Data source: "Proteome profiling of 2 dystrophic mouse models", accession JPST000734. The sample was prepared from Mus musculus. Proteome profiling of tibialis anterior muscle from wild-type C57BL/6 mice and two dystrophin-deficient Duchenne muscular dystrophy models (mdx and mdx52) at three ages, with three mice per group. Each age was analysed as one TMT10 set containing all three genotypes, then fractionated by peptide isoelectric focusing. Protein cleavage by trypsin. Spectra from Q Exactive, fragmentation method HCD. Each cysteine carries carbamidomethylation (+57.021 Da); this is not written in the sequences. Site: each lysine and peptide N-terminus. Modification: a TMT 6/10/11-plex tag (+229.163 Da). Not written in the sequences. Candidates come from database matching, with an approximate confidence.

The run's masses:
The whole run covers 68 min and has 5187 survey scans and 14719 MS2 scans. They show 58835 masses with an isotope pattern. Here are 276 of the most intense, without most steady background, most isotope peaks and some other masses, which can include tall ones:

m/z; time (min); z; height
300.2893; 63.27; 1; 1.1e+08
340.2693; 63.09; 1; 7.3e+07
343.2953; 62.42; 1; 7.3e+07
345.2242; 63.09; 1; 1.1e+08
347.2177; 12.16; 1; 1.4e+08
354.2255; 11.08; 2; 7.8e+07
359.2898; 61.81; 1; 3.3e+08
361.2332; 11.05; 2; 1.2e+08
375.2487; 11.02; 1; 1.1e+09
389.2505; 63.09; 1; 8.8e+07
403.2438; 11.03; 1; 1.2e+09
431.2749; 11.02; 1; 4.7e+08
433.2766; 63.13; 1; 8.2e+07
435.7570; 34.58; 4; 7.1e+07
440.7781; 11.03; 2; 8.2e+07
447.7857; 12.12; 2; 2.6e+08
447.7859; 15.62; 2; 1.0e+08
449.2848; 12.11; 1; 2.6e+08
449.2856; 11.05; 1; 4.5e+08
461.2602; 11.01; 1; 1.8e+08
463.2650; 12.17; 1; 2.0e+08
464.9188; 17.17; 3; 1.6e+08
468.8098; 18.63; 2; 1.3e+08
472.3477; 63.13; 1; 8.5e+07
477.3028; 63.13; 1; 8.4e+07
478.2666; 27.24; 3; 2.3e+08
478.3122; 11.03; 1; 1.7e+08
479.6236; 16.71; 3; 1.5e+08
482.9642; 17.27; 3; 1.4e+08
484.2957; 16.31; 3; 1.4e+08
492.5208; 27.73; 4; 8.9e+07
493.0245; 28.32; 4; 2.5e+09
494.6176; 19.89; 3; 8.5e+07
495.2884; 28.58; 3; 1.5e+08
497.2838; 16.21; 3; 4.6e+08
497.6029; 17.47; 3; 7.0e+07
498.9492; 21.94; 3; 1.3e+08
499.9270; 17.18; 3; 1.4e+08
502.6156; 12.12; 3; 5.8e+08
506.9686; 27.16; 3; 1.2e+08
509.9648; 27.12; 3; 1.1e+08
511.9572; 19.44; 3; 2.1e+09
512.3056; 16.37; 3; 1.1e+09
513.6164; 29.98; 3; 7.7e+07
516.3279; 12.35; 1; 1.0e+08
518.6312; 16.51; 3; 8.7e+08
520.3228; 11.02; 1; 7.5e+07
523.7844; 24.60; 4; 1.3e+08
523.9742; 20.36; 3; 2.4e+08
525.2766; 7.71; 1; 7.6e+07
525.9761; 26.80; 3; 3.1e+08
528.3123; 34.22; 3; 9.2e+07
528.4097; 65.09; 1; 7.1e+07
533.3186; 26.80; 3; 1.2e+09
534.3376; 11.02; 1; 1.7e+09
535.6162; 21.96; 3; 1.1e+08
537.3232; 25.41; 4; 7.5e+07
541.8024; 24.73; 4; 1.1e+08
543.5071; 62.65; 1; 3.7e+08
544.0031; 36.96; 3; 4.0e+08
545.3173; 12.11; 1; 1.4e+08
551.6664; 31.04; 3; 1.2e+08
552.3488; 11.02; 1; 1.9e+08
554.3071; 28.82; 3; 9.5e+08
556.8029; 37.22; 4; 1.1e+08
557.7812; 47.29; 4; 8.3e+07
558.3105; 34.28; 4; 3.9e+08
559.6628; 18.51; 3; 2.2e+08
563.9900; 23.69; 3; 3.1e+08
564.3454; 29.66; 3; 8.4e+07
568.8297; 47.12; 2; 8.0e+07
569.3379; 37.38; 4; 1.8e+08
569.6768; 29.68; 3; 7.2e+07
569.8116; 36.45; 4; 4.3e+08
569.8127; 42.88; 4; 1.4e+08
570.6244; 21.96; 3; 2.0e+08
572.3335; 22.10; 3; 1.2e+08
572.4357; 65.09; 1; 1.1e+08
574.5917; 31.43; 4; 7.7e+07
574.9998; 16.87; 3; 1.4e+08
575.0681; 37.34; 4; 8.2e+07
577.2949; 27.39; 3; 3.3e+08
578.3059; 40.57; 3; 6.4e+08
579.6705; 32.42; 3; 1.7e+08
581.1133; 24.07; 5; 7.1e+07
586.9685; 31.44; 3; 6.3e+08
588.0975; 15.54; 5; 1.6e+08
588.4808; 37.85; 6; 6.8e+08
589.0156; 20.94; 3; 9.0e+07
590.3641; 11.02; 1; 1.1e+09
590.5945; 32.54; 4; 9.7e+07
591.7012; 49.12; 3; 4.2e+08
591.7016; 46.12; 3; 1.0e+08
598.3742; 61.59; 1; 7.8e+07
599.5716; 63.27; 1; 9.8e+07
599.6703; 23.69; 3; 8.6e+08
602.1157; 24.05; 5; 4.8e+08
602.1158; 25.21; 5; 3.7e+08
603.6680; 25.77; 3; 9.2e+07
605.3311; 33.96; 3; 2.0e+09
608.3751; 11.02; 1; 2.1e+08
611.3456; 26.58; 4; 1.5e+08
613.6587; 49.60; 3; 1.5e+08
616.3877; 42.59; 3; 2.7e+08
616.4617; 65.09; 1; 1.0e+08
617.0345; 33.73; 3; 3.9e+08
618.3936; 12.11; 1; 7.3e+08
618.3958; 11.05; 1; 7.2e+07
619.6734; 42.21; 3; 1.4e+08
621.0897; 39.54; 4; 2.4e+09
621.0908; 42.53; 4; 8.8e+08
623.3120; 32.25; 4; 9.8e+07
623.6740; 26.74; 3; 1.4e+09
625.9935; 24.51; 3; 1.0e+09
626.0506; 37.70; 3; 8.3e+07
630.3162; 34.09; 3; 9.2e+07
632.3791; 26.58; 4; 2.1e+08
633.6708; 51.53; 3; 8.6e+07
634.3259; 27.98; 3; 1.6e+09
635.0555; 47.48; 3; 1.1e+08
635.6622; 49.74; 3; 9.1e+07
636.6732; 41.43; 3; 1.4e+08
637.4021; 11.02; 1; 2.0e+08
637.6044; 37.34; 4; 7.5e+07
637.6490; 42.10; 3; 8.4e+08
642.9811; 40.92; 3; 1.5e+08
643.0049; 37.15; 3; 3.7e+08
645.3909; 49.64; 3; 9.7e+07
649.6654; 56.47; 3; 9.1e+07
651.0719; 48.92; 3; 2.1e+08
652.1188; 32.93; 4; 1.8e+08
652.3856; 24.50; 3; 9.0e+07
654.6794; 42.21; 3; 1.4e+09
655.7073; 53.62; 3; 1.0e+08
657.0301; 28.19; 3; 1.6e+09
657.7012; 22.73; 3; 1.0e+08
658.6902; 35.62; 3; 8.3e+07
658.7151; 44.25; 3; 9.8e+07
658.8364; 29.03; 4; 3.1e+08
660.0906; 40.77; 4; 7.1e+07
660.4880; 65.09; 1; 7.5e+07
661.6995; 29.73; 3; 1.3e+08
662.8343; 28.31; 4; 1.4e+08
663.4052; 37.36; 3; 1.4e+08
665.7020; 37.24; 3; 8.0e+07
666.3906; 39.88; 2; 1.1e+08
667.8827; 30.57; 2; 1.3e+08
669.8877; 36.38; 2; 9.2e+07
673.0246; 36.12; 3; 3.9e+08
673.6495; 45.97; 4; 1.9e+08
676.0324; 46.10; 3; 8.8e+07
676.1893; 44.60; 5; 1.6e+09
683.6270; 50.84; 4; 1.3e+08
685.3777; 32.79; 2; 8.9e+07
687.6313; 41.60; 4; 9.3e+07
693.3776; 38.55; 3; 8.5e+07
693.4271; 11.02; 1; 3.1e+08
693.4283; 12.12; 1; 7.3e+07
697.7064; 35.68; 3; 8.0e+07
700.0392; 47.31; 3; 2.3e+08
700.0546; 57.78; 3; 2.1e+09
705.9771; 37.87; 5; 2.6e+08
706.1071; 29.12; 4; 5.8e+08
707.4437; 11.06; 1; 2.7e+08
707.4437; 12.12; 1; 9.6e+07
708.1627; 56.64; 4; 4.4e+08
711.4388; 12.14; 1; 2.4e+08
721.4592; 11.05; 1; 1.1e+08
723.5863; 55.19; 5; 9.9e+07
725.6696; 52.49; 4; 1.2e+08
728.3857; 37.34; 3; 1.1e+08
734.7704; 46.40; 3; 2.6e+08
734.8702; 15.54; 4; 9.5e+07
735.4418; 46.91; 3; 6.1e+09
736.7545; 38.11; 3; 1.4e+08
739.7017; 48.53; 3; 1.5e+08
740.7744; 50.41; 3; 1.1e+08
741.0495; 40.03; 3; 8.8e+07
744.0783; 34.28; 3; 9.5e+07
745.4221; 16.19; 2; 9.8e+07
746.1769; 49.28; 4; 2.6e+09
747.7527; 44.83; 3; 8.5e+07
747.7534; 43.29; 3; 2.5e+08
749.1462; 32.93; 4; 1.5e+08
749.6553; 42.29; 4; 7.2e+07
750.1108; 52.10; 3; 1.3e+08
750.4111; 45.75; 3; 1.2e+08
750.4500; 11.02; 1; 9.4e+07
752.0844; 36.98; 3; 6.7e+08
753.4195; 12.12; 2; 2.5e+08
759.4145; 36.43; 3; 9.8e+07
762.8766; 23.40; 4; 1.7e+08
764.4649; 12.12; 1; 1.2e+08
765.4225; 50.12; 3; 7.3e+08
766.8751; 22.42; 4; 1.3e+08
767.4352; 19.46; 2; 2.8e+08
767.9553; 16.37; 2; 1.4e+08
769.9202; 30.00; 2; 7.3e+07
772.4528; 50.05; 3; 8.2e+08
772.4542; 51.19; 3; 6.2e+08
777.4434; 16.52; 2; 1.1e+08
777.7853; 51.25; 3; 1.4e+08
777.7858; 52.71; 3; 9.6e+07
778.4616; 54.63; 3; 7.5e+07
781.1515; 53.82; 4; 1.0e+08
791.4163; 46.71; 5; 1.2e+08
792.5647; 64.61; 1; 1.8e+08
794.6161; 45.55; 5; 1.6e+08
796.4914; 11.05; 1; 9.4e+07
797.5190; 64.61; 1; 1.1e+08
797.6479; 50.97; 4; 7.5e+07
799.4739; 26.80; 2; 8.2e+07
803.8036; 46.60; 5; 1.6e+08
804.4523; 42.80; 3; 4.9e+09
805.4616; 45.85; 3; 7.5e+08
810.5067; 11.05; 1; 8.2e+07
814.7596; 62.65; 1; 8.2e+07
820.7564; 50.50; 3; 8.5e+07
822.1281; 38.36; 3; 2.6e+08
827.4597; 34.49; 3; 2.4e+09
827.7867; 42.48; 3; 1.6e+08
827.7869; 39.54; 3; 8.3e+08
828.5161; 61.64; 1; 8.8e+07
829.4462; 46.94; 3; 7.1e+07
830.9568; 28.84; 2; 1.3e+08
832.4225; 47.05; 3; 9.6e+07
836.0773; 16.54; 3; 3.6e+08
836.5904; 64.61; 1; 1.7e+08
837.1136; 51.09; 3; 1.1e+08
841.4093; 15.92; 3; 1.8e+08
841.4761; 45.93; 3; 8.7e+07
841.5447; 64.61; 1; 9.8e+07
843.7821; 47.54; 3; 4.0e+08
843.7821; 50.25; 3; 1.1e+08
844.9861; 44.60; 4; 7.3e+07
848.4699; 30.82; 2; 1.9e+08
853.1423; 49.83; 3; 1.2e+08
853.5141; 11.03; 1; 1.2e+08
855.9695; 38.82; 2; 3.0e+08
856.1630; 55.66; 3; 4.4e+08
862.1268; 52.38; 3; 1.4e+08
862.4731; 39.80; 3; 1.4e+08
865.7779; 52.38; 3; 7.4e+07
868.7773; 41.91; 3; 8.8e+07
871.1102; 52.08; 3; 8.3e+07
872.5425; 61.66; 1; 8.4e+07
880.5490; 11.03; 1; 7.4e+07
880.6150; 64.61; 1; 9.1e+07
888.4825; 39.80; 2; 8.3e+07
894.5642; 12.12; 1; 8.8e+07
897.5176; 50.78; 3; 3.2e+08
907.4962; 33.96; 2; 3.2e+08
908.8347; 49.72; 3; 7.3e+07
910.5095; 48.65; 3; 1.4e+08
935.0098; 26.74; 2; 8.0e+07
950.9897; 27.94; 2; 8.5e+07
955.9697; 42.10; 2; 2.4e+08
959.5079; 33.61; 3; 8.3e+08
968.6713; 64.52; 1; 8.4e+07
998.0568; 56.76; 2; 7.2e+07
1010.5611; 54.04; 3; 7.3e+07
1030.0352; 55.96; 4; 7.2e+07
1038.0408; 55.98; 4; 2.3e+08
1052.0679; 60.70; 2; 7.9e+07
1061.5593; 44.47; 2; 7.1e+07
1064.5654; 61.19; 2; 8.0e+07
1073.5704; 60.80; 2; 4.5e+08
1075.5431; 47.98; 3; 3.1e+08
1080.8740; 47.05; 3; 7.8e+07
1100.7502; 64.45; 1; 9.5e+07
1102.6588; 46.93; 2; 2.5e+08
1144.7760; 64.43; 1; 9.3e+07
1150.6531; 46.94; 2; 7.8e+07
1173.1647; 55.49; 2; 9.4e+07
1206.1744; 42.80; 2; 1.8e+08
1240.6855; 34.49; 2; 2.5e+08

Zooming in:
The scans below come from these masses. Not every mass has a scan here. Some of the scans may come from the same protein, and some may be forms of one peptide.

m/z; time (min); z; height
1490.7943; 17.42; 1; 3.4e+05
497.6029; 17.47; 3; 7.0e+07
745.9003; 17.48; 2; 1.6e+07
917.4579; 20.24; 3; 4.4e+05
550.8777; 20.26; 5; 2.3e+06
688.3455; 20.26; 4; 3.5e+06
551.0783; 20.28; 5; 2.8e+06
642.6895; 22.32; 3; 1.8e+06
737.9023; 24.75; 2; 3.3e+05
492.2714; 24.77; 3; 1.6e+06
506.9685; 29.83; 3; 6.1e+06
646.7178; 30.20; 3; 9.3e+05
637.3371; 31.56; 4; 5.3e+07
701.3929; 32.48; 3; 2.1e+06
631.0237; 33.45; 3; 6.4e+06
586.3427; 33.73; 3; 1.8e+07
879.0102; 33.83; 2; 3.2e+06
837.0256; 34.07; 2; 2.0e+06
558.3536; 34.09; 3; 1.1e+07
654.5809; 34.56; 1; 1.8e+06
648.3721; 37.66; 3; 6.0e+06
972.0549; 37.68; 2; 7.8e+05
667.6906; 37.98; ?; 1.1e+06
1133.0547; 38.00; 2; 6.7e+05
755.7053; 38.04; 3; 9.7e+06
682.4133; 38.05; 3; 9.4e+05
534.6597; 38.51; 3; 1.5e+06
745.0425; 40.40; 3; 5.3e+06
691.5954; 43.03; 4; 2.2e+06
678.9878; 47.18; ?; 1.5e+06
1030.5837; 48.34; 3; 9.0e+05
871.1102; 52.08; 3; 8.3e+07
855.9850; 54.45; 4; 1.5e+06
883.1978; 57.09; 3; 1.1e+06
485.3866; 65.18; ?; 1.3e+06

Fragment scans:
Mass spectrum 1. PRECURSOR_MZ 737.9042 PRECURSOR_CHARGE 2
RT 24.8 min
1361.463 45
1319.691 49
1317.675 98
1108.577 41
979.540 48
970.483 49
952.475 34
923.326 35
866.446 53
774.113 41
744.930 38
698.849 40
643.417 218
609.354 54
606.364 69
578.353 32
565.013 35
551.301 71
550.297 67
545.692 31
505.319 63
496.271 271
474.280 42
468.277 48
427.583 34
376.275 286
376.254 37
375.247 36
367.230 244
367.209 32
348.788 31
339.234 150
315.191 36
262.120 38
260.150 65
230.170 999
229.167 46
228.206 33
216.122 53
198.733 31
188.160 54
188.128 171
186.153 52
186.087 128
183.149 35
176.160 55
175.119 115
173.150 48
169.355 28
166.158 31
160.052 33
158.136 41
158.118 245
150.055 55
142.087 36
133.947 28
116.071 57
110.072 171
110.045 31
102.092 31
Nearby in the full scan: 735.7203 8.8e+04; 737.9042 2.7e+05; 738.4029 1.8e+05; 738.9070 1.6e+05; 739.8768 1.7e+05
Peak labels: 230.170 (tag ion), 376.275 (y1+), 496.271 (b2+), 367.230 (b1+), 110.072 (imm(H)), 339.234 (a1+), 606.364 (y3+), 505.319 (y2+), 609.354 (b3+), 866.446 (y5+), 970.483 (b6+), 979.540 (y6+), 468.277 (a2+), 1108.577 (y7+), 952.475 (b6-H2O+)
Leading candidate: HEIEMTEK
Confidence: confident
Competing matches: none in contention

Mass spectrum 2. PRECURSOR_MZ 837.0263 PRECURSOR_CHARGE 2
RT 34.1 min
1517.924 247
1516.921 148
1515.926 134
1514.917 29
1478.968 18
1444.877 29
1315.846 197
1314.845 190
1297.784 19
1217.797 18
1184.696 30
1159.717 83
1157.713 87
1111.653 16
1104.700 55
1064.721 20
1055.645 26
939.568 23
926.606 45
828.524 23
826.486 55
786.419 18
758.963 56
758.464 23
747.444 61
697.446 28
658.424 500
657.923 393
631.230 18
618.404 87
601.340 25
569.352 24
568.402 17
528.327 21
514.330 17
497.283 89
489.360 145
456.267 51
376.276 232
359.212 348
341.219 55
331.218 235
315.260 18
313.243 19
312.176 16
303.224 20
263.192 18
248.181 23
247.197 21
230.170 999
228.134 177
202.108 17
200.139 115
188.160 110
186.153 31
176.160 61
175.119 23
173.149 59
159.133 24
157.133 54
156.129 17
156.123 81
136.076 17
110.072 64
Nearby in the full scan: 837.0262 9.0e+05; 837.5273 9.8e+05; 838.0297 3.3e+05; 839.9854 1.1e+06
Peak labels: 230.170 (tag ion), 658.424 (y7++ iso1), 657.923 (y7++), 359.212 (b1+), 331.218 (a1+), 376.276 (y1+), 1315.846 (y7+ iso1), 1314.845 (y7+), 489.360 (y2+), 618.404 (y3+), 747.444 (y4+), 1104.700 (y5+), 826.486 (int(PIKEE)), 456.267 (b2+), 926.606 (b4+), 1184.696 (b6+), 697.446 (int(PIKE)), 1055.645 (b5+), 569.352 (b3+), 939.568 (int(PIKEEL)), 828.524 (precursor-NH3++), 528.327 (b5++), 1297.784 (b7+), 1217.797 (y6+), 568.402 (int(PIK))
Leading candidate: EPIKEELK
Confidence: confident
Competing matches: none in contention

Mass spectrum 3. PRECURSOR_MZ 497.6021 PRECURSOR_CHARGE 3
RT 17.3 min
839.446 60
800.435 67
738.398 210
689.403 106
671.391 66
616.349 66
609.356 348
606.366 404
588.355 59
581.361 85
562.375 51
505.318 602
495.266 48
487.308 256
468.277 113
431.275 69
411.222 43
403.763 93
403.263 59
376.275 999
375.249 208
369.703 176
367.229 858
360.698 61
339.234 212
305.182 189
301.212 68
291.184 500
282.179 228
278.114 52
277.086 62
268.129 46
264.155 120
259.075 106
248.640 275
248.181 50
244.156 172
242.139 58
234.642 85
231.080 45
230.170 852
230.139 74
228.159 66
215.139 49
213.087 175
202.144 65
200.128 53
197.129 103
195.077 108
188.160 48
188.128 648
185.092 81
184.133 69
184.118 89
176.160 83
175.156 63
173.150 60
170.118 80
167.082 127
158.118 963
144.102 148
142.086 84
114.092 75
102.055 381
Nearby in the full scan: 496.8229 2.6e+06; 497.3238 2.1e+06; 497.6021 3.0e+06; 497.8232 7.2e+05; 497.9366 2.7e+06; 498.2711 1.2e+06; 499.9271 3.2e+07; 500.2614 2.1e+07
Compared with scan 1, the neutral mass is about 15.99 Da heavier. Recurring here: that scan's b1+, b3+, y1+, y2+ and y3+.
Peak labels: 376.275 (y1+), 367.229 (b1+), 230.170 (tag ion), 505.318 (y2+), 606.366 (y3+), 102.055 (imm(E)), 609.356 (b3+), 248.640 (b2++), 487.308 (y2-H2O+), 339.234 (a1+), 738.398 (b4+), 305.182 (b3++), 369.703 (b4++), 244.156 (y2-H2O++), 468.277 (a2+), 259.075 (int(EM(+15.99)-H2O)), 689.403 (y4-CH4SO+), 184.118 (b1++), 581.361 (a3+), 277.086 (int(EM(+15.99))), 360.698 (b4-H2O++), 588.355 (y3-H2O+)
Leading candidate: HEIEM(+15.99)TEK
Confidence: confident
Competing matches: none in contention

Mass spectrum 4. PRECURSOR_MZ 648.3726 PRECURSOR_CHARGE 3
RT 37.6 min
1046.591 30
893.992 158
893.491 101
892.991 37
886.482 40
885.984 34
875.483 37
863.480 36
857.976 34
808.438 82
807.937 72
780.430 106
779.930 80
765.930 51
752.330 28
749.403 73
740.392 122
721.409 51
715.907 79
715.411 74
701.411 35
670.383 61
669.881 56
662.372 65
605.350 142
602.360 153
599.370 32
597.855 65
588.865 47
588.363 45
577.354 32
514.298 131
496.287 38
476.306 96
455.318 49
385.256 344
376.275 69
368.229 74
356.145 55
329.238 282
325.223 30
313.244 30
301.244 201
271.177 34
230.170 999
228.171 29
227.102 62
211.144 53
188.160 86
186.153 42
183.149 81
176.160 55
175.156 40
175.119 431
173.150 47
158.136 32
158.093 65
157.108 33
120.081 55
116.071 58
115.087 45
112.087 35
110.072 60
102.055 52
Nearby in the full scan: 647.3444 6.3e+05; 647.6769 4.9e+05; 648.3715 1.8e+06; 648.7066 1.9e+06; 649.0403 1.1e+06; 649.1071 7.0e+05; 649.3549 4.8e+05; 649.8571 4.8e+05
Peak labels: 230.170 (tag ion), 175.119 (y1+), 385.256 (y3+), 329.238 (b1+), 301.244 (a1+), 602.360 (b7++), 605.350 (b3+), 514.298 (y4+), 740.392 (y6+), 780.430 (b10++ iso1), 476.306 (b2+), 808.438 (y12++ iso1), 183.149 (int(PL-CO)), 779.930 (b10++), 715.907 (b9++ iso1), 715.411 (b9++), 368.229 (y3-NH3+), 749.403 (b5+), 807.937 (y12++), 158.093 (y1-NH3+), 662.372 (b4+), 597.855 (y8++), 227.102 (int(PE)), 670.383 (y10++ iso1), 669.881 (y10++), 356.145 (int(PEE)), 120.081 (imm(F)), 211.144 (int(PL)), 102.055 (imm(E)), 721.409 (a5+), 455.318 (int(PK)), 496.287 (y4-H2O+), 112.087 (imm(R-NH3)), 271.177 (y2-NH3+), 157.108 (y1-H2O+), 599.370 (int(GSPK)), 577.354 (a3+)
Leading candidate: VFEGSPKPEEPLR
Confidence: confident
Competing matches: none in contention

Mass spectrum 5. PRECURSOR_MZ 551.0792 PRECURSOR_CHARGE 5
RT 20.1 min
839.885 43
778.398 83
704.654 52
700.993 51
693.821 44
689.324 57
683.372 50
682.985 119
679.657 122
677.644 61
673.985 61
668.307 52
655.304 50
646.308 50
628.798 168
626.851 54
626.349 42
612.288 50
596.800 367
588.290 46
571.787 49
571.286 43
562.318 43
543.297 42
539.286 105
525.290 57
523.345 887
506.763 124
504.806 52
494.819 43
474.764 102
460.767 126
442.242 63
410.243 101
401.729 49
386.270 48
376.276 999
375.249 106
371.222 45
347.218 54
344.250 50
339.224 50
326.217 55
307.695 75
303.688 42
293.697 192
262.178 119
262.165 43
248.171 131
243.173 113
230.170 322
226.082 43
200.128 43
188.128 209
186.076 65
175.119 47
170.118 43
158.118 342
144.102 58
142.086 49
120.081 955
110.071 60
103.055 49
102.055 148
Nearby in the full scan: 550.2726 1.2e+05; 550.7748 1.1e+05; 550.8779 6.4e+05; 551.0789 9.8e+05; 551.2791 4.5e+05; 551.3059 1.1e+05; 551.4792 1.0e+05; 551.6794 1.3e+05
Peak labels: 376.276 (y1+), 120.081 (imm(F)), 523.345 (y2+), 230.170 (tag ion), 628.798 (b8++), 102.055 (imm(E)), 506.763 (b6++), 262.178 (y2++), 442.242 (b5++), 110.071 (imm(H)), 626.851 (y8++ iso1), 504.806 (y6++), 683.372 (y9++), 571.787 (b7++ iso1), 386.270 (b1+), 571.286 (b7++), 562.318 (y7++), 626.349 (y8++)
Leading candidate: RHM(+15.99)VNEEDENQDRETVFK as its M+1 isotope
Confidence: probable
Competing matches: none in contention

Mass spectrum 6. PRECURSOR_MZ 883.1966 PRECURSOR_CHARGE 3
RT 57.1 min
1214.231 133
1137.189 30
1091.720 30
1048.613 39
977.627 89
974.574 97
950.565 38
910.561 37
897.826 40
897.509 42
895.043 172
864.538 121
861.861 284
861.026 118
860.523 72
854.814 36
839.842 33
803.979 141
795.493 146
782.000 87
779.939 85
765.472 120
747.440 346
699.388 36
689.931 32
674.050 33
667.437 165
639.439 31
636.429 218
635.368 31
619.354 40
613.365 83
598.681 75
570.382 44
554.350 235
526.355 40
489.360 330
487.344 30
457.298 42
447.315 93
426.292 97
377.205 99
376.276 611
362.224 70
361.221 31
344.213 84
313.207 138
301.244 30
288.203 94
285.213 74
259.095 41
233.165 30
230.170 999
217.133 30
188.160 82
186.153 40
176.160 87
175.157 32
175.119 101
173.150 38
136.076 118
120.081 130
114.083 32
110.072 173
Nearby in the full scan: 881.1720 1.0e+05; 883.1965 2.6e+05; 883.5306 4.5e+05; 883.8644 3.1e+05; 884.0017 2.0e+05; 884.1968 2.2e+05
Peak labels: 230.170 (tag ion), 376.276 (y1+), 489.360 (y2+), 861.861 (precursor-CH4SO+++), 554.350 (b3-CH4SO+), 636.429 (y3+), 895.043 (y11++), 667.437 (b4-CH4SO+), 795.493 (b5-CH4SO+), 120.081 (imm(F)), 864.538 (y5+), 765.472 (y4+), 377.205 (b1+), 426.292 (b2-CH4SO+), 977.627 (y6+), 782.000 (y9++), 950.565 (y12-NH3++), 699.388 (int(PEKD))
Leading candidate: M(+15.99)LQIQPEKDIIVEFIK
Confidence: confident
Competing matches: none in contention

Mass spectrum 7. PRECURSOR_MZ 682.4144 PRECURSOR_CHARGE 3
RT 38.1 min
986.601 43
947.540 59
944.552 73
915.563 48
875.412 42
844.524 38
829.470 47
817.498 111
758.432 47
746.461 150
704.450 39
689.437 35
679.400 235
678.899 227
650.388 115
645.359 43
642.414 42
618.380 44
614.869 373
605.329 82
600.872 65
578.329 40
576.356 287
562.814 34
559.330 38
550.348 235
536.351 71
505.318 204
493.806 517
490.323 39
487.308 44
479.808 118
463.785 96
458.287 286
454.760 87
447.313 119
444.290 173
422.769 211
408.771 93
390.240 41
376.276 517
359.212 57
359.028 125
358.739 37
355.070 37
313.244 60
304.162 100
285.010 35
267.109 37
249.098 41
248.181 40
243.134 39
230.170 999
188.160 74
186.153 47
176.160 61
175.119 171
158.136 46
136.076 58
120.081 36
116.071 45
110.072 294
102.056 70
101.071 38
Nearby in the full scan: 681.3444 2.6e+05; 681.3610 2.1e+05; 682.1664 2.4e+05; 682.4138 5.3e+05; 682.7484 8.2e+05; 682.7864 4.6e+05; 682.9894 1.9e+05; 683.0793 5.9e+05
Peak labels: 230.170 (tag ion), 376.276 (y1+), 493.806 (b5++), 614.869 (b7++), 576.356 (y3+), 458.287 (b4++), 550.348 (b6++), 679.400 (b9++ iso1), 678.899 (b9++), 422.769 (b3++), 505.318 (y2+), 746.461 (y5+), 650.388 (b8++), 817.498 (y6+), 102.056 (imm(E)), 359.212 (b1+), 915.563 (b4+), 487.308 (y2-H2O+), 986.601 (b5+), 243.134 (int(LE)), 844.524 (b3+), 101.071 (imm(Q)), 559.330 (y3-NH3+), 358.739 (b2++), 689.437 (y4+)
Leading candidate: EKQAALEAGLAEK
Confidence: confident
Competing matches: none in contention

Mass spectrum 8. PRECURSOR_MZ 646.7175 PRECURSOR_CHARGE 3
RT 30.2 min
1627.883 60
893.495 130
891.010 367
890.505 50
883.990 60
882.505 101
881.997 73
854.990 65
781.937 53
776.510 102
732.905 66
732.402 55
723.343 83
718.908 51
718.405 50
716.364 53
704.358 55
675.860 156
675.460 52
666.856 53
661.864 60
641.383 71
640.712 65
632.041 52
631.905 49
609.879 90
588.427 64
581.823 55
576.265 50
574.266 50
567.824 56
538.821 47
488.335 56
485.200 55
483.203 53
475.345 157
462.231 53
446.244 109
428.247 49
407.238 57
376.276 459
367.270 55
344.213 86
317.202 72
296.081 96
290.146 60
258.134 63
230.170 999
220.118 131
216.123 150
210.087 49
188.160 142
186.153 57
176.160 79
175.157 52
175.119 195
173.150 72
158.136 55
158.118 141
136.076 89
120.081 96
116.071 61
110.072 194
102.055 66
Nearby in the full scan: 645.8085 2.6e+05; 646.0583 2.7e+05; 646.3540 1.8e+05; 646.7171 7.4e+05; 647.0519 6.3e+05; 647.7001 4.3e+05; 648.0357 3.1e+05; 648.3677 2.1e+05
Peak labels: 230.170 (tag ion), 376.276 (y1+), 475.345 (y2+), 675.860 (b8++), 446.244 (b2+), 776.510 (y5+), 317.202 (b1+), 102.055 (imm(E)), 732.905 (b9++ iso1), 640.712 (precursor-H2O+++), 588.427 (y3+), 732.402 (b9++), 581.823 (b6++), 666.856 (b8-H2O++), 781.937 (b10++), 675.460 (y4+), 631.905 (y7++)
Leading candidate: SETEKETSLVK
Confidence: confident
Competing matches: none in contention

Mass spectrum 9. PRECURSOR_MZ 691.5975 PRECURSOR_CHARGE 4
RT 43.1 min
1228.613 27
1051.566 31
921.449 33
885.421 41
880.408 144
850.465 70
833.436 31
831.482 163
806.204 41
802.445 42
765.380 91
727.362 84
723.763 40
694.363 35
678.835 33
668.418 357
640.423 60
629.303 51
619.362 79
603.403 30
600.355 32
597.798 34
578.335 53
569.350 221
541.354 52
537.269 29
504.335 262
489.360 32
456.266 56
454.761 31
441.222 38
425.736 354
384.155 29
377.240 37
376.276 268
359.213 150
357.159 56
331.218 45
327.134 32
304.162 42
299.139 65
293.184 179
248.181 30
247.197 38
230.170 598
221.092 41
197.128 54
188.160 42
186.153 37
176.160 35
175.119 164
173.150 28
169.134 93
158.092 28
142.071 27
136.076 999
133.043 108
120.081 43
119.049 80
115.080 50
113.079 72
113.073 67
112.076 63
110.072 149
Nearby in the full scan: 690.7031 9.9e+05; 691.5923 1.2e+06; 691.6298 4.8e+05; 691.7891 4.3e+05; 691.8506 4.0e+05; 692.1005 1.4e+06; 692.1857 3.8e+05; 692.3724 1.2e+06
Peak labels: 136.076 (imm(Y)), 230.170 (tag ion), 668.418 (b4+), 425.736 (y7++), 569.350 (b3+), 175.119 (y1+), 831.482 (b5+), 359.213 (b1+), 110.072 (imm(H)), 133.043 (imm(C(cam))), 169.134 (int(PV-CO)), 727.362 (y12++), 850.465 (y7+), 299.139 (int(YY-CO)), 640.423 (a4+), 456.266 (b2+), 357.159 (int(VCP)), 197.128 (int(PV)), 541.354 (a3+), 629.303 (y10++), 331.218 (a1+), 304.162 (y2+), 885.421 (y15++), 221.092 (int(YG)), 441.222 (y3+), 678.835 (y11++), 327.134 (int(YY)), 1051.566 (b7+), 833.436 (y7-NH3+), 384.155 (int(YYG)), 158.092 (y1-NH3+)
Leading candidate: EPLVYYGVCPVYEDGPVRHER
Confidence: confident
Competing matches: none in contention

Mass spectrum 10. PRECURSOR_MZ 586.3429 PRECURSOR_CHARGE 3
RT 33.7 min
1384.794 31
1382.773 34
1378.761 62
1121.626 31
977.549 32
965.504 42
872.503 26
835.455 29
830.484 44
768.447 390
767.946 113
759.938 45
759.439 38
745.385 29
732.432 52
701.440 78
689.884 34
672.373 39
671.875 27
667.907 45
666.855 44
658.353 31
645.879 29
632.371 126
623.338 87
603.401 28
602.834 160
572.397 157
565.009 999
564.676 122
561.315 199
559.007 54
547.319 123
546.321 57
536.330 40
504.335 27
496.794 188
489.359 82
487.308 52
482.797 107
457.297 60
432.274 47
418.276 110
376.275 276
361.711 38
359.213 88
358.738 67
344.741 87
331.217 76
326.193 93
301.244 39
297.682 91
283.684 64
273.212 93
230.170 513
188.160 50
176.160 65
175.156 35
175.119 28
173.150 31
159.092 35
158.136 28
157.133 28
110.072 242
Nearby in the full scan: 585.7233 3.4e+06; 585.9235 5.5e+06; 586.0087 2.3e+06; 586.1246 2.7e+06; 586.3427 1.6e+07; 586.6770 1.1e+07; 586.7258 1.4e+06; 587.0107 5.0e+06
Peak labels: 565.009 (precursor-CH4SO+++), 230.170 (tag ion), 376.275 (y1+), 561.315 (b5++), 496.794 (b4++), 572.397 (y3-CH4SO+), 359.213 (b1+), 489.359 (y2+), 701.440 (y4-CH4SO+), 331.217 (a1+), 358.738 (b2++), 432.274 (b3++), 830.484 (y5-CH4SO+), 977.549 (y6-CH4SO+), 1121.626 (b5+)
Leading candidate: EKFEEM(+15.99)IK
Confidence: confident
Competing matches: none in contention

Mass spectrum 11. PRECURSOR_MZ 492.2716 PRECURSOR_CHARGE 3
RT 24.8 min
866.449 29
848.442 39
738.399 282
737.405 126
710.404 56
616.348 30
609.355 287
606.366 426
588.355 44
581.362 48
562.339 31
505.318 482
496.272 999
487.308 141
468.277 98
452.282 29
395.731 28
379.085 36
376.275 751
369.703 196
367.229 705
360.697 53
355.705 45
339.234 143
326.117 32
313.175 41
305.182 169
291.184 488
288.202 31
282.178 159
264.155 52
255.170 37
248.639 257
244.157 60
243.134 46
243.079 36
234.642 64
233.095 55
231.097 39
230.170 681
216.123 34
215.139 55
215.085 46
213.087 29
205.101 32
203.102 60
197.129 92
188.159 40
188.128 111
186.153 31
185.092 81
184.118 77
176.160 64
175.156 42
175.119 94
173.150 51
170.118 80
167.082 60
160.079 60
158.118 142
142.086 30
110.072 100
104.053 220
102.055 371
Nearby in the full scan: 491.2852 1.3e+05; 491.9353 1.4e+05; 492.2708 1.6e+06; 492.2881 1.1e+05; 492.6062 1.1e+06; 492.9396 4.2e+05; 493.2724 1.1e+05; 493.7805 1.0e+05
The same neutral mass as scan 1, at another charge and at about the same time. The peaks in common include scan 1's b1+, b2+, b3+, y1+, y2+, y3+ and y5+.
Peak labels: 496.272 (b2+), 376.275 (y1+), 367.229 (b1+), 230.170 (tag ion), 505.318 (y2+), 606.366 (y3+), 102.055 (imm(E)), 609.355 (b3+), 738.399 (b4+), 248.639 (b2++), 104.053 (imm(M)), 369.703 (b4++), 305.182 (b3++), 339.234 (a1+), 487.308 (y2-H2O+), 737.405 (y4+), 110.072 (imm(H)), 468.277 (a2+), 184.118 (b1++), 244.157 (y2-H2O++), 203.102 (int(TE-CO)), 710.404 (a4+), 215.139 (int(EI-CO)), 233.095 (int(MT)), 360.697 (b4-H2O++), 581.362 (a3+), 215.085 (int(MT-H2O)), 243.134 (int(EI)), 588.355 (y3-H2O+), 231.097 (int(TE)), 848.442 (y5-H2O+), 205.101 (int(MT-CO)), 213.087 (int(TE-H2O)), 866.449 (y5+)
Leading candidate: HEIEMTEK
Confidence: confident
Competing matches: none in contention

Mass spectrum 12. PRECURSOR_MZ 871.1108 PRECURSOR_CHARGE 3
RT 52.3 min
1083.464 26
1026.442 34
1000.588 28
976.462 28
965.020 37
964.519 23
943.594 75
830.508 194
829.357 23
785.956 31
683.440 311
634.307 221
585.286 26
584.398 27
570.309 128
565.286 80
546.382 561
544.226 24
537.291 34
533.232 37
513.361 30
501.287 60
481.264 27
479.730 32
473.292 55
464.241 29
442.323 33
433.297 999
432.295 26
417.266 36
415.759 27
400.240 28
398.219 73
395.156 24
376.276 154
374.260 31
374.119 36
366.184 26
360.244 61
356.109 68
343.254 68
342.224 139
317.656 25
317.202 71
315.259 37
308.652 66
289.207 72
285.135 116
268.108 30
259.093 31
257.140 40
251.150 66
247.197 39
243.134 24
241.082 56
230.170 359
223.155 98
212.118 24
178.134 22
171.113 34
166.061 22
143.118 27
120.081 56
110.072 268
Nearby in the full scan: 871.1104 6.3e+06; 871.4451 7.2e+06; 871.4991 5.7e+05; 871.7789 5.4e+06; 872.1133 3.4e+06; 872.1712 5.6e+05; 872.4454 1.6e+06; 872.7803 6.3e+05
Peak labels: 433.297 (y2+), 546.382 (y3+), 230.170 (tag ion), 683.440 (y4+), 110.072 (imm(H)), 830.508 (y5+), 376.276 (y1+), 342.224 (y4++), 285.135 (int(FH)), 223.155 (int(HI-CO)), 565.286 (b3+), 943.594 (y6+), 398.219 (int(LFH)), 289.207 (a1+), 317.202 (b1+), 356.109 (int(EED-H2O)), 251.150 (int(HI)), 501.287 (b3-CH4SO+), 120.081 (imm(F)), 241.082 (int(EE-H2O)), 257.140 (int(FH-CO)), 374.119 (int(EED)), 1026.442 (b7+), 171.113 (int(GL)), 537.291 (a3+), 259.093 (int(EE)), 464.241 (b2+), 400.240 (b2-CH4SO+), 143.118 (int(GL-CO)), 415.759 (y5++), 1083.464 (b8+), 243.134 (int(LE))
Leading candidate: SM(+15.99)TCP(+15.99)STGLEEDVLFHIGK
Confidence: likely
Competing matches: none in contention

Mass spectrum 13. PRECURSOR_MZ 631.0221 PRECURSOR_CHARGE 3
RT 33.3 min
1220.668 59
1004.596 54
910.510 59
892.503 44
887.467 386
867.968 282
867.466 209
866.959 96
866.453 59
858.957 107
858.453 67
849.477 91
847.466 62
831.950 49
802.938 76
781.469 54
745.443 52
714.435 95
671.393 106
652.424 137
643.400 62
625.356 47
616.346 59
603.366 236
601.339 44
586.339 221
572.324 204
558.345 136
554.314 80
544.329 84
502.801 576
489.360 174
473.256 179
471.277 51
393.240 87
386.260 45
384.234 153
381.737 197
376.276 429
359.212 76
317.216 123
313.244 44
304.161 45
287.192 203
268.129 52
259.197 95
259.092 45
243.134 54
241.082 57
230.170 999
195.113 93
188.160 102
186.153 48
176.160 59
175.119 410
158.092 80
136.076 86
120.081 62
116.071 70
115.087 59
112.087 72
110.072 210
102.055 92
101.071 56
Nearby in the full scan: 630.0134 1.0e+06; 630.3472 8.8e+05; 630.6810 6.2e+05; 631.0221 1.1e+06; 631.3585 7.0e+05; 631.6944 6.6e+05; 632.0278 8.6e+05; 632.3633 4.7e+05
Peak labels: 230.170 (tag ion), 502.801 (y6++), 175.119 (y1+), 887.467 (b7+), 572.324 (b4+), 287.192 (b1+), 381.737 (y4++), 317.216 (y3++), 671.393 (b5+), 259.197 (a1+), 102.055 (imm(E)), 544.329 (a4+), 554.314 (b4-H2O+), 158.092 (y1-NH3+), 802.938 (y12++), 112.087 (imm(R-NH3)), 643.400 (a5+), 1220.668 (y8+), 1004.596 (y6+), 745.443 (y4-NH3+), 471.277 (b3+)
Leading candidate: GPSTVTDLEETKR
Confidence: confident
Competing matches: none in contention

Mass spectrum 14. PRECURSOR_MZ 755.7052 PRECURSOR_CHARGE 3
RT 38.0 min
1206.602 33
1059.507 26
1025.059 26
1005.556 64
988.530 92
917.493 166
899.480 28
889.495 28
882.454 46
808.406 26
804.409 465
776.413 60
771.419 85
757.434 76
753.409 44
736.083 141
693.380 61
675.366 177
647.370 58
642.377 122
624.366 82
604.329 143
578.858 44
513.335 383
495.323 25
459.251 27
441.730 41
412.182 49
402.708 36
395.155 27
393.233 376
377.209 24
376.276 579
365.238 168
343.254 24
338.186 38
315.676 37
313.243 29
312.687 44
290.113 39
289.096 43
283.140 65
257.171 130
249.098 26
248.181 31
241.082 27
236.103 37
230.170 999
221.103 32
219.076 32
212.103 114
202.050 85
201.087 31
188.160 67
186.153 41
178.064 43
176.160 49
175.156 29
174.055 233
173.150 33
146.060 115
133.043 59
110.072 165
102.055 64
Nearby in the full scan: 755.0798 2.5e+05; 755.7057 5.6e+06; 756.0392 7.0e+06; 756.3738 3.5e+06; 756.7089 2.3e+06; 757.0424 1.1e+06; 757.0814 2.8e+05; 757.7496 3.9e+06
Peak labels: 230.170 (tag ion), 376.276 (y1+), 804.409 (b5+), 513.335 (y2+), 393.233 (b1+), 675.366 (b4+), 365.238 (a1+), 917.493 (b6+), 110.072 (imm(H)), 604.329 (b3+), 257.171 (y2++), 642.377 (y3+), 212.103 (int(PN)), 988.530 (b7+), 771.419 (y4+), 624.366 (y3-H2O+), 283.140 (int(PNA)), 102.055 (imm(E)), 776.413 (a5+), 133.043 (imm(C(cam))), 647.370 (a4+), 412.182 (int(PNAE)), 882.454 (y5-NH3+), 312.687 (y3-H2O++), 753.409 (y4-H2O+), 289.096 (int(CQ)), 441.730 (y5-NH3++), 290.113 (int(AW(+31.99))), 1206.602 (b8+), 201.087 (int(AE)), 899.480 (y5+), 889.495 (a6+), 1059.507 (y6+), 495.323 (y2-H2O+), 377.209 (y4-H2O++)
Leading candidate: YPNAELAW(+31.99)CQEEHK
Confidence: probable
Competing matches: none in contention

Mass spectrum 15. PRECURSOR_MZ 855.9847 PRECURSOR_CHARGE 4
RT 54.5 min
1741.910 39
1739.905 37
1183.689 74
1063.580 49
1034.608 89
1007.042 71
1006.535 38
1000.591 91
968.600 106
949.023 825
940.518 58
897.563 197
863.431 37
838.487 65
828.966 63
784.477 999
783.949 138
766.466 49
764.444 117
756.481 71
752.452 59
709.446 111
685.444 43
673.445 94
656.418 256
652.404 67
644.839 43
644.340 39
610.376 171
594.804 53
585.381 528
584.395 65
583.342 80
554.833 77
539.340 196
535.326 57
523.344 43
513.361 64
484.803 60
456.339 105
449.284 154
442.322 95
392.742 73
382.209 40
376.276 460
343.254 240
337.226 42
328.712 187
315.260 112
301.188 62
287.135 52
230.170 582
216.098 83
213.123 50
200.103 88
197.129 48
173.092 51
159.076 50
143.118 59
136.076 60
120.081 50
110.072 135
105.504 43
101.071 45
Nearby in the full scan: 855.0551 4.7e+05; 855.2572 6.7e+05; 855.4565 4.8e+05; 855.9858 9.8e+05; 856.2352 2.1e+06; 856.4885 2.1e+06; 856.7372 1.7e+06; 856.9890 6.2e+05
Peak labels: 784.477 (b5+), 949.023 (y14++), 230.170 (tag ion), 585.381 (b3+), 376.276 (y1+), 656.418 (b4+), 343.254 (b1+), 897.563 (b6+), 539.340 (y2+), 610.376 (y3+), 110.072 (imm(H)), 764.444 (y11++), 315.260 (a1+), 709.446 (y4+), 968.600 (b7+), 456.339 (b2+), 1034.608 (y7+), 200.103 (int(AQ)), 216.098 (int(TGG)), 1183.689 (b10+), 1007.042 (y15++ iso1), 756.481 (a5+), 652.404 (y9++), 838.487 (y5+), 828.966 (y12++), 136.076 (imm(Y)), 940.518 (y14-NH3++), 287.135 (int(ATGG)), 173.092 (int(AT)), 159.076 (int(TG)), 766.466 (b5-H2O+), 197.129 (int(PV)), 101.071 (imm(Q)), 1006.535 (y15++)
Leading candidate: LLEAQIATGGIIDPE(+14.02)ESHRLPVEVAYK
Confidence: likely
Competing matches: LLEAQIATGGIIDPEE(+14.02)SHRLPVEVAYK - unlikely
The peaks do not settle the modification site.

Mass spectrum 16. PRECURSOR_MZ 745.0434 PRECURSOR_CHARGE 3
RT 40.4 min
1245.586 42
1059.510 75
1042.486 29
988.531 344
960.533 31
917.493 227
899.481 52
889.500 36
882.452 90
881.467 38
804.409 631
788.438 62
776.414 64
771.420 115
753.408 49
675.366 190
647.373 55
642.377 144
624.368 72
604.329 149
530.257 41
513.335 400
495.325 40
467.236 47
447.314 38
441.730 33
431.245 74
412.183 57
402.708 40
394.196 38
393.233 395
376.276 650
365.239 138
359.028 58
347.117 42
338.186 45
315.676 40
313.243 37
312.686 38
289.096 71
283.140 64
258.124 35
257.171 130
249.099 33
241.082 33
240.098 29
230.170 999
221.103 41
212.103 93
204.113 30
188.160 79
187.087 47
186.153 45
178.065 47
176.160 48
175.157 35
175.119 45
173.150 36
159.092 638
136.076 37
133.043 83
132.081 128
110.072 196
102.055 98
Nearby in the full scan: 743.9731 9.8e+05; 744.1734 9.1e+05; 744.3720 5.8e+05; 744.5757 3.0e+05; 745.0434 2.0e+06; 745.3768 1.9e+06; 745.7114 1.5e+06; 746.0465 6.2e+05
Relative to scan 14, the neutral mass is about 31.99 Da lighter. The peaks in common include that scan's b7+, y1+, y2+, y2++, y3+, y4+, y5+ and y6+.
Peak labels: 230.170 (tag ion), 376.276 (y1+), 159.092 (imm(W)), 804.409 (b5+), 513.335 (y2+), 393.233 (b1+), 988.531 (b7+), 917.493 (b6+), 110.072 (imm(H)), 675.366 (b4+), 604.329 (b3+), 642.377 (y3+), 365.239 (a1+), 257.171 (y2++), 771.420 (y4+), 102.055 (imm(E)), 212.103 (int(PN)), 882.452 (y5-NH3+), 133.043 (imm(C(cam))), 1059.510 (y6+), 624.368 (y3-H2O+), 289.096 (int(CQ)), 776.414 (a5+), 283.140 (int(PNA)), 412.183 (int(PNAE)), 647.373 (a4+), 899.481 (y5+), 753.408 (y4-H2O+), 1245.586 (y7+), 347.117 (int(WC)), 530.257 (y6++), 495.325 (y2-H2O+), 312.686 (y3-H2O++), 881.467 (y5-H2O+), 136.076 (imm(Y)), 889.500 (a6+), 258.124 (int(AW)), 441.730 (y5-NH3++), 960.533 (a7+), 1042.486 (y6-NH3+)
Leading candidate: YPNAELAWCQEEHK
Confidence: confident
Competing matches: none in contention

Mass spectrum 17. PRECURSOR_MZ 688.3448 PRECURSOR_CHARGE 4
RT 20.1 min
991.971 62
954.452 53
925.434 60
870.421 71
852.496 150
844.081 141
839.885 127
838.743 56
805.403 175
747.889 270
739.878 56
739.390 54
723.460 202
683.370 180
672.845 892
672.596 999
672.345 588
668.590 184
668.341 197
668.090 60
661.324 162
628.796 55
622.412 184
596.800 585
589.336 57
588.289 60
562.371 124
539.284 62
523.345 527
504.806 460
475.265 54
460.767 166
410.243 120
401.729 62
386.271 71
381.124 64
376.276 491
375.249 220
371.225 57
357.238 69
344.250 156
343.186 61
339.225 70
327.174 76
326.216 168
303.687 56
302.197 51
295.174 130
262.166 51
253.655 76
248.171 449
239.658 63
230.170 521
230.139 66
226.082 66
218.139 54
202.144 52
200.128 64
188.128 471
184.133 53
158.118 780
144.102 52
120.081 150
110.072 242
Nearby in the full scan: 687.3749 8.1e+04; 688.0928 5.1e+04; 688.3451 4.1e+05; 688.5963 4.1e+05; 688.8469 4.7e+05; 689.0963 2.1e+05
Peak labels: 672.596 (precursor-CH4SO++++ iso1), 672.845 (precursor-CH4SO++++ iso2), 672.345 (precursor-CH4SO++++), 523.345 (y2+), 230.170 (tag ion), 376.276 (y1+), 504.806 (y6++), 747.889 (y10++), 110.072 (imm(H)), 723.460 (y4+), 622.412 (y3+), 683.370 (y9++), 805.403 (y11++), 852.496 (y5+), 120.081 (imm(F)), 327.174 (b3-NH3++), 253.655 (b2-NH3++), 386.271 (b1+), 925.434 (y13-H2O++), 628.796 (b8++), 262.166 (b2++)
Leading candidate: RHM(+15.99)VNEEDENQDRETVFK
Confidence: confident
Competing matches: none in contention

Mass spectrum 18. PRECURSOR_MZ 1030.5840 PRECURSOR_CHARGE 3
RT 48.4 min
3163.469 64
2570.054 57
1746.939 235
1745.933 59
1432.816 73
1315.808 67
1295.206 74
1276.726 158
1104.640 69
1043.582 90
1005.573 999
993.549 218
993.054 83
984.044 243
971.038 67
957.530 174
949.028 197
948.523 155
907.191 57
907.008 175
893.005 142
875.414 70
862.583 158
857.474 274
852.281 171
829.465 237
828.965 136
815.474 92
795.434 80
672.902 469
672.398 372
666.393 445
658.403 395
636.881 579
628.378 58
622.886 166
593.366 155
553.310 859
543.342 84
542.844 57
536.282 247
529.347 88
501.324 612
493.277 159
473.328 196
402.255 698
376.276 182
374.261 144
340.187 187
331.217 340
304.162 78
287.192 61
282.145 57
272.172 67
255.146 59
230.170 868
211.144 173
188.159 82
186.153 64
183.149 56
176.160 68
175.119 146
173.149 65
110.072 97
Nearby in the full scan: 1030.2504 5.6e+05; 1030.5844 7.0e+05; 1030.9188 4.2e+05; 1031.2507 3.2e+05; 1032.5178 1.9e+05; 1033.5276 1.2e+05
Peak labels: 1005.573 (y9+), 230.170 (tag ion), 553.310 (y5+), 402.255 (b2+), 501.324 (b3+), 636.881 (b8++), 672.902 (b9++ iso1), 666.393 (y6+), 672.398 (b9++), 331.217 (b1+), 857.474 (b13++), 536.282 (y5-NH3+), 984.044 (b16-H2O++), 829.465 (b12++ iso1), 1746.939 (y17+ iso1), 993.549 (b16++ iso1), 949.028 (b15-NH3++), 473.328 (a3+), 340.187 (int(PLE)), 907.008 (b14++), 957.530 (b15++), 211.144 (int(PL)), 1276.726 (y12+), 948.523 (b15-H2O++), 593.366 (b7++), 175.119 (y1+), 374.261 (a2+), 828.965 (b12++), 543.342 (b6++ iso1), 993.054 (b16++), 795.434 (y7+), 1432.816 (y14+), 1104.640 (y10+), 272.172 (y2+), 255.146 (y2-NH3+), 1745.933 (y17+), 542.844 (b6++), 282.145 (int(PPS)), 183.149 (int(PL-CO))
Leading candidate: TAVPKETSAPSEGVTAVPLEIPPSPR as its M+1 isotope
Confidence: confident
Competing matches: none in contention

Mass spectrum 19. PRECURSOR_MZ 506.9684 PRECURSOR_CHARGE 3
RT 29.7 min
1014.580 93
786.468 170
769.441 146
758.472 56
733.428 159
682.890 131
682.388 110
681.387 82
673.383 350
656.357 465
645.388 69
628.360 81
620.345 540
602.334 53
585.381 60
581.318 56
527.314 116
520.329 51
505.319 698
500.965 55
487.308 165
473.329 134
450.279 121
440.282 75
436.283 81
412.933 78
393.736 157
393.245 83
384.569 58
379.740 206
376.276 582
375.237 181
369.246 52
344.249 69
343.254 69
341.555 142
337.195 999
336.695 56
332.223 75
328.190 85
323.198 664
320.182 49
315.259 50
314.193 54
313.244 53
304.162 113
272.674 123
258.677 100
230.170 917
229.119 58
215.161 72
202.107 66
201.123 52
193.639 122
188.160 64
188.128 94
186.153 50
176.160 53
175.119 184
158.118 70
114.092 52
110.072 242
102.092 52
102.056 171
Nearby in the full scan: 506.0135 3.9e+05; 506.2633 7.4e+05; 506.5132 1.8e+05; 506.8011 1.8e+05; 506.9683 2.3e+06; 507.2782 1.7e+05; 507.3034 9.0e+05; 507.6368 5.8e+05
Peak labels: 230.170 (tag ion), 505.319 (y2+), 376.276 (y1+), 102.056 (imm(E)), 487.308 (y2-H2O+), 1014.580 (b7+), 758.472 (b5+), 500.965 (precursor-H2O+++)
Leading candidate: NTVTIQQEK
Confidence: possible
Competing matches: none in contention

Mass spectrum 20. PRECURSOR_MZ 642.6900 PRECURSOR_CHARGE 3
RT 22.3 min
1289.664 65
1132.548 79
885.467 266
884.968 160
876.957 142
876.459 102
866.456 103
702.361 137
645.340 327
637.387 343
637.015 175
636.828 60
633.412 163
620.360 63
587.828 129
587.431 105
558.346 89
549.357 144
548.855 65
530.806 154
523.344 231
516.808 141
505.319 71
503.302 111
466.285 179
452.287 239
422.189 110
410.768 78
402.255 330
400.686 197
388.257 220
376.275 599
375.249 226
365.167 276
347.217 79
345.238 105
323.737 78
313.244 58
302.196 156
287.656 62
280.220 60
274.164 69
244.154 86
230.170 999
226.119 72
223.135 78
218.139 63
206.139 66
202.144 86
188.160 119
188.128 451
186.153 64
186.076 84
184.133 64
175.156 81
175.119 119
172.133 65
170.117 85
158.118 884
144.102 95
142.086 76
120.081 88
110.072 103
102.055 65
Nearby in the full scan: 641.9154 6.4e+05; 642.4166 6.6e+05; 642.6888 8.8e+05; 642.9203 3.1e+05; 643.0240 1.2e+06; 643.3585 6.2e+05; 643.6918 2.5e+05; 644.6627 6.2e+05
Peak labels: 230.170 (tag ion), 376.275 (y1+), 637.387 (y3+), 402.255 (b3++), 645.340 (b7++), 523.344 (y2+), 466.285 (b4++), 637.015 (precursor-NH3+++), 530.806 (b5++), 702.361 (b8++), 587.828 (b6++), 587.431 (b1+), 866.456 (y5+), 120.081 (imm(F)), 102.055 (imm(E)), 1289.664 (b7+), 620.360 (y3-NH3+), 636.828 (b7-NH3++)
Leading candidate: KSEQENN(+0.98)NFK
Confidence: confident
Competing matches: none in contention

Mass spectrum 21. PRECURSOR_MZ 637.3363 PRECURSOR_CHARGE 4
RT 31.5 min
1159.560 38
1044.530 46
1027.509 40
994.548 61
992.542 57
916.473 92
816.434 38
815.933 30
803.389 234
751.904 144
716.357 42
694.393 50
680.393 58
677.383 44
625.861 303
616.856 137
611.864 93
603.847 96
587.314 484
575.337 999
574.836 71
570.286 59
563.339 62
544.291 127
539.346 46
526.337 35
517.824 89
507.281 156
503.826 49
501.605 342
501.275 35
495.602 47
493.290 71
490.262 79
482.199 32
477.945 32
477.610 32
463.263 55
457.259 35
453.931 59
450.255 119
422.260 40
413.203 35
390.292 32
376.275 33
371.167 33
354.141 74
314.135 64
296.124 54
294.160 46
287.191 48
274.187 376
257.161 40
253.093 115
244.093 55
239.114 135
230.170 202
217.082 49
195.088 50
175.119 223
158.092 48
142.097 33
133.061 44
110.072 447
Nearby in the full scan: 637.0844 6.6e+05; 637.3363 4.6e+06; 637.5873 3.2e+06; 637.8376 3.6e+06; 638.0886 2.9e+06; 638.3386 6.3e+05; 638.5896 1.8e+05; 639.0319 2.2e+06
Peak labels: 575.337 (b6++), 587.314 (y5+), 110.072 (imm(H)), 274.187 (y2+), 501.605 (b9+++), 625.861 (b7++), 803.389 (y7+), 175.119 (y1+), 230.170 (tag ion), 751.904 (b9++), 616.856 (b7-H2O++), 239.114 (int(TH)), 544.291 (b10+++), 450.255 (b2+), 253.093 (int(HD)), 916.473 (y8+), 517.824 (b5++), 490.262 (y4+), 354.141 (int(DTH)), 314.135 (int(SEP)), 563.339 (b3+), 570.286 (y5-NH3+), 463.263 (b8+++), 244.093 (int(DQ)), 296.124 (int(SEP-H2O)), 694.393 (b8++), 217.082 (int(DT)), 158.092 (y1-NH3+), 287.191 (b1+), 294.160 (y5++), 1044.530 (y9+), 677.383 (b4+), 716.357 (y6+), 257.161 (y2-NH3+), 1027.509 (y9-NH3+), 422.260 (a2+), 816.434 (b10++ iso1), 1159.560 (y10+), 413.203 (int(PSEV)), 482.199 (int(THDQ)), 815.933 (b10++)
Leading candidate: GYLNKDTHDQLSEPSEVR
Confidence: confident
Competing matches: none in contention

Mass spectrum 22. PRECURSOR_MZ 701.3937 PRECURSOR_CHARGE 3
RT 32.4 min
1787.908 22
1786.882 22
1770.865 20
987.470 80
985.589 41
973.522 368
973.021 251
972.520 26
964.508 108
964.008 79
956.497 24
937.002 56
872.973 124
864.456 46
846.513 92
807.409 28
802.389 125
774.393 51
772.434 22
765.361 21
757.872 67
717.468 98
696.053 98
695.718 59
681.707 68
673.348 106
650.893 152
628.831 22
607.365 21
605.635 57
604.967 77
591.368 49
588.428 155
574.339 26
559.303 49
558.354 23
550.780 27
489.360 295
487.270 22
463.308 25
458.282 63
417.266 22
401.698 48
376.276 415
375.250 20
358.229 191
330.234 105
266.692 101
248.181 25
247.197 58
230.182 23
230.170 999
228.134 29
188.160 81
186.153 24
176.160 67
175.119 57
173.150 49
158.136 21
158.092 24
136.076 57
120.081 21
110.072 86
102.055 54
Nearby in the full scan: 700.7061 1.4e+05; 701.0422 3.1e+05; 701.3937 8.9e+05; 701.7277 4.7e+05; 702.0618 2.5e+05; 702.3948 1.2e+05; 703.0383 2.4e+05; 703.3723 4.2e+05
Peak labels: 230.170 (tag ion), 376.276 (y1+), 489.360 (y2+), 358.229 (b1+), 588.428 (y3+), 650.893 (y9++), 802.389 (b5+), 872.973 (y13++), 673.348 (b4+), 330.234 (a1+), 717.468 (y4+), 696.053 (precursor-NH3+++ iso1), 846.513 (y5+), 987.470 (b7+), 757.872 (b11++), 695.718 (precursor-NH3+++), 102.055 (imm(E)), 774.393 (a5+), 559.303 (b3+), 864.456 (y13-NH3++), 985.589 (y6-NH3+), 228.134 (int(NL)), 807.409 (b12++), 558.354 (y7++), 628.831 (b9++), 772.434 (y11++), 417.266 (a2+)
Leading candidate: QSNNEANLREEVLK
Confidence: confident
Competing matches: none in contention

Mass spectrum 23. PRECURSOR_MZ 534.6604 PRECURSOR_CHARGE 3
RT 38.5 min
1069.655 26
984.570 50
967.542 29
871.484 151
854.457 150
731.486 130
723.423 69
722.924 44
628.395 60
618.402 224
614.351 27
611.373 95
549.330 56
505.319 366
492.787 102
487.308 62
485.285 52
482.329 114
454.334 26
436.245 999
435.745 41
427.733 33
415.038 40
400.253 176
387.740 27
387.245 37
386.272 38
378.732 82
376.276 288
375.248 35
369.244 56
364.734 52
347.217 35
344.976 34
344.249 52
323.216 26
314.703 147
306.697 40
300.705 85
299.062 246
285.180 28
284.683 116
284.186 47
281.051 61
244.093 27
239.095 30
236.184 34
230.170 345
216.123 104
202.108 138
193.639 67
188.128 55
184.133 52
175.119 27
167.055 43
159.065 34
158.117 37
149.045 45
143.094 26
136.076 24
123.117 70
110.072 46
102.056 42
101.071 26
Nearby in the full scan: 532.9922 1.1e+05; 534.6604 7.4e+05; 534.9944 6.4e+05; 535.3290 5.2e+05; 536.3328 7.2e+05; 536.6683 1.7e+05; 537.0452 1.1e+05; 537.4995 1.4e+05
Peak labels: 436.245 (b5++), 505.319 (y2+), 230.170 (tag ion), 376.276 (y1+), 618.402 (y3+), 871.484 (b5+), 854.457 (b5-NH3+), 314.703 (b3++), 731.486 (y4+), 482.329 (b2-NH3+), 492.787 (b6++), 611.373 (b3-NH3+), 378.732 (b4++), 193.639 (b1++), 487.308 (y2-H2O+), 628.395 (b3+), 549.330 (b7++), 984.570 (b6+), 102.056 (imm(E)), 386.272 (b1+), 427.733 (b5-NH3++), 967.542 (b6-NH3+), 244.093 (int(QD)), 101.071 (imm(Q))
Leading candidate: RIEQDLLEK
Confidence: confident
Competing matches: none in contention

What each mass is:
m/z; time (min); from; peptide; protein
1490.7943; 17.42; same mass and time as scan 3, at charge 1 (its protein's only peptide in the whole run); HEIEM(+15.99)TEK; Lama2 (rests on one peptide)
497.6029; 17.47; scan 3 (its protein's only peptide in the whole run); HEIEM(+15.99)TEK; Lama2 (rests on one peptide)
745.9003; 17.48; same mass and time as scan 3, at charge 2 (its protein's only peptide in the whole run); HEIEM(+15.99)TEK; Lama2 (rests on one peptide)
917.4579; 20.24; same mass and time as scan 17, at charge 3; RHM(+15.99)VNEEDENQDRETVFK; Nexn
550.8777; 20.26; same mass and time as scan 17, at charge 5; RHM(+15.99)VNEEDENQDRETVFK; Nexn
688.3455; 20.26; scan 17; RHM(+15.99)VNEEDENQDRETVFK; Nexn
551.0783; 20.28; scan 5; RHM(+15.99)VNEEDENQDRETVFK as its M+1 isotope; Nexn
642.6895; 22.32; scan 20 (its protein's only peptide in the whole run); KSEQENN(+0.98)NFK; Map4 (rests on one peptide)
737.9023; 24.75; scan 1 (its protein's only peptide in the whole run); HEIEMTEK; Lama2 (rests on one peptide)
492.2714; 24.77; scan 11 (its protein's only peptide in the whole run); HEIEMTEK; Lama2 (rests on one peptide)
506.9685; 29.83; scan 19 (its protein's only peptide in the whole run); NTVTIQQEK (uncertain); Sass6, if the peptide is right (rests on one peptide)
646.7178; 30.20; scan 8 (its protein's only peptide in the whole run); SETEKETSLVK; Cep170 (rests on one peptide)
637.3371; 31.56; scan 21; GYLNKDTHDQLSEPSEVR; Plec
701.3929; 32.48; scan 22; QSNNEANLREEVLK; Pdcd6ip
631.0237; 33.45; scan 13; GPSTVTDLEETKR; Ap2a2
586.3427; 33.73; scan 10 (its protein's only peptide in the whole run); EKFEEM(+15.99)IK; Cct5 (rests on one peptide)
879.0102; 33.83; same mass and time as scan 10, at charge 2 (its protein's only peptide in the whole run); EKFEEM(+15.99)IK; Cct5 (rests on one peptide)
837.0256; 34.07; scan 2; EPIKEELK; Asph (or a close relative)
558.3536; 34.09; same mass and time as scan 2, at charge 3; EPIKEELK; Asph (or a close relative)
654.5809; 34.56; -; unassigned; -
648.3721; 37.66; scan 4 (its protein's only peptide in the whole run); VFEGSPKPEEPLR; Nceh1 (rests on one peptide)
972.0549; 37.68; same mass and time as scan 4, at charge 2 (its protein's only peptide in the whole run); VFEGSPKPEEPLR; Nceh1 (rests on one peptide)
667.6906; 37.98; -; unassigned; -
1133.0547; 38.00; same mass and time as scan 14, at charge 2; YPNAELAW(+31.99)CQEEHK; Ogdh
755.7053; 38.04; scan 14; YPNAELAW(+31.99)CQEEHK; Ogdh
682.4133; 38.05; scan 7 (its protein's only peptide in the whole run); EKQAALEAGLAEK; Vars2 (rests on one peptide)
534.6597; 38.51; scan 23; RIEQDLLEK; Nexn
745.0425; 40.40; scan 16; YPNAELAWCQEEHK; Ogdh
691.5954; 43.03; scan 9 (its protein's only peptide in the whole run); EPLVYYGVCPVYEDGPVRHER; Ankle2 (rests on one peptide)
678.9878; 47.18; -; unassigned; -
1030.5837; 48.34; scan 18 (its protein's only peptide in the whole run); TAVPKETSAPSEGVTAVPLEIPPSPR as its M+1 isotope; Naca (rests on one peptide)
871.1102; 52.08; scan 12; SM(+15.99)TCP(+15.99)STGLEEDVLFHIGK (uncertain); Ogdh, if the peptide is right
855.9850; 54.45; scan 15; LLEAQIATGGIIDPE(+14.02)ESHRLPVEVAYK (site uncertain); Plec
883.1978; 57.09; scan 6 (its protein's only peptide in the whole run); M(+15.99)LQIQPEKDIIVEFIK; Prpf38a (rests on one peptide)
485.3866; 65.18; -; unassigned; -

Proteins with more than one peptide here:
- Scans 5, 17 and 23: 2 peptides of Nexilin (Nexn, Q7TPW1). These scans cover residues 64-72 and 217-234 of its 607 residues.
- Scans 15 and 21: 2 peptides of Plectin (Plec, Q9QXS1). These scans cover residues 3971-3988 and 4186-4212 of its 4691 residues.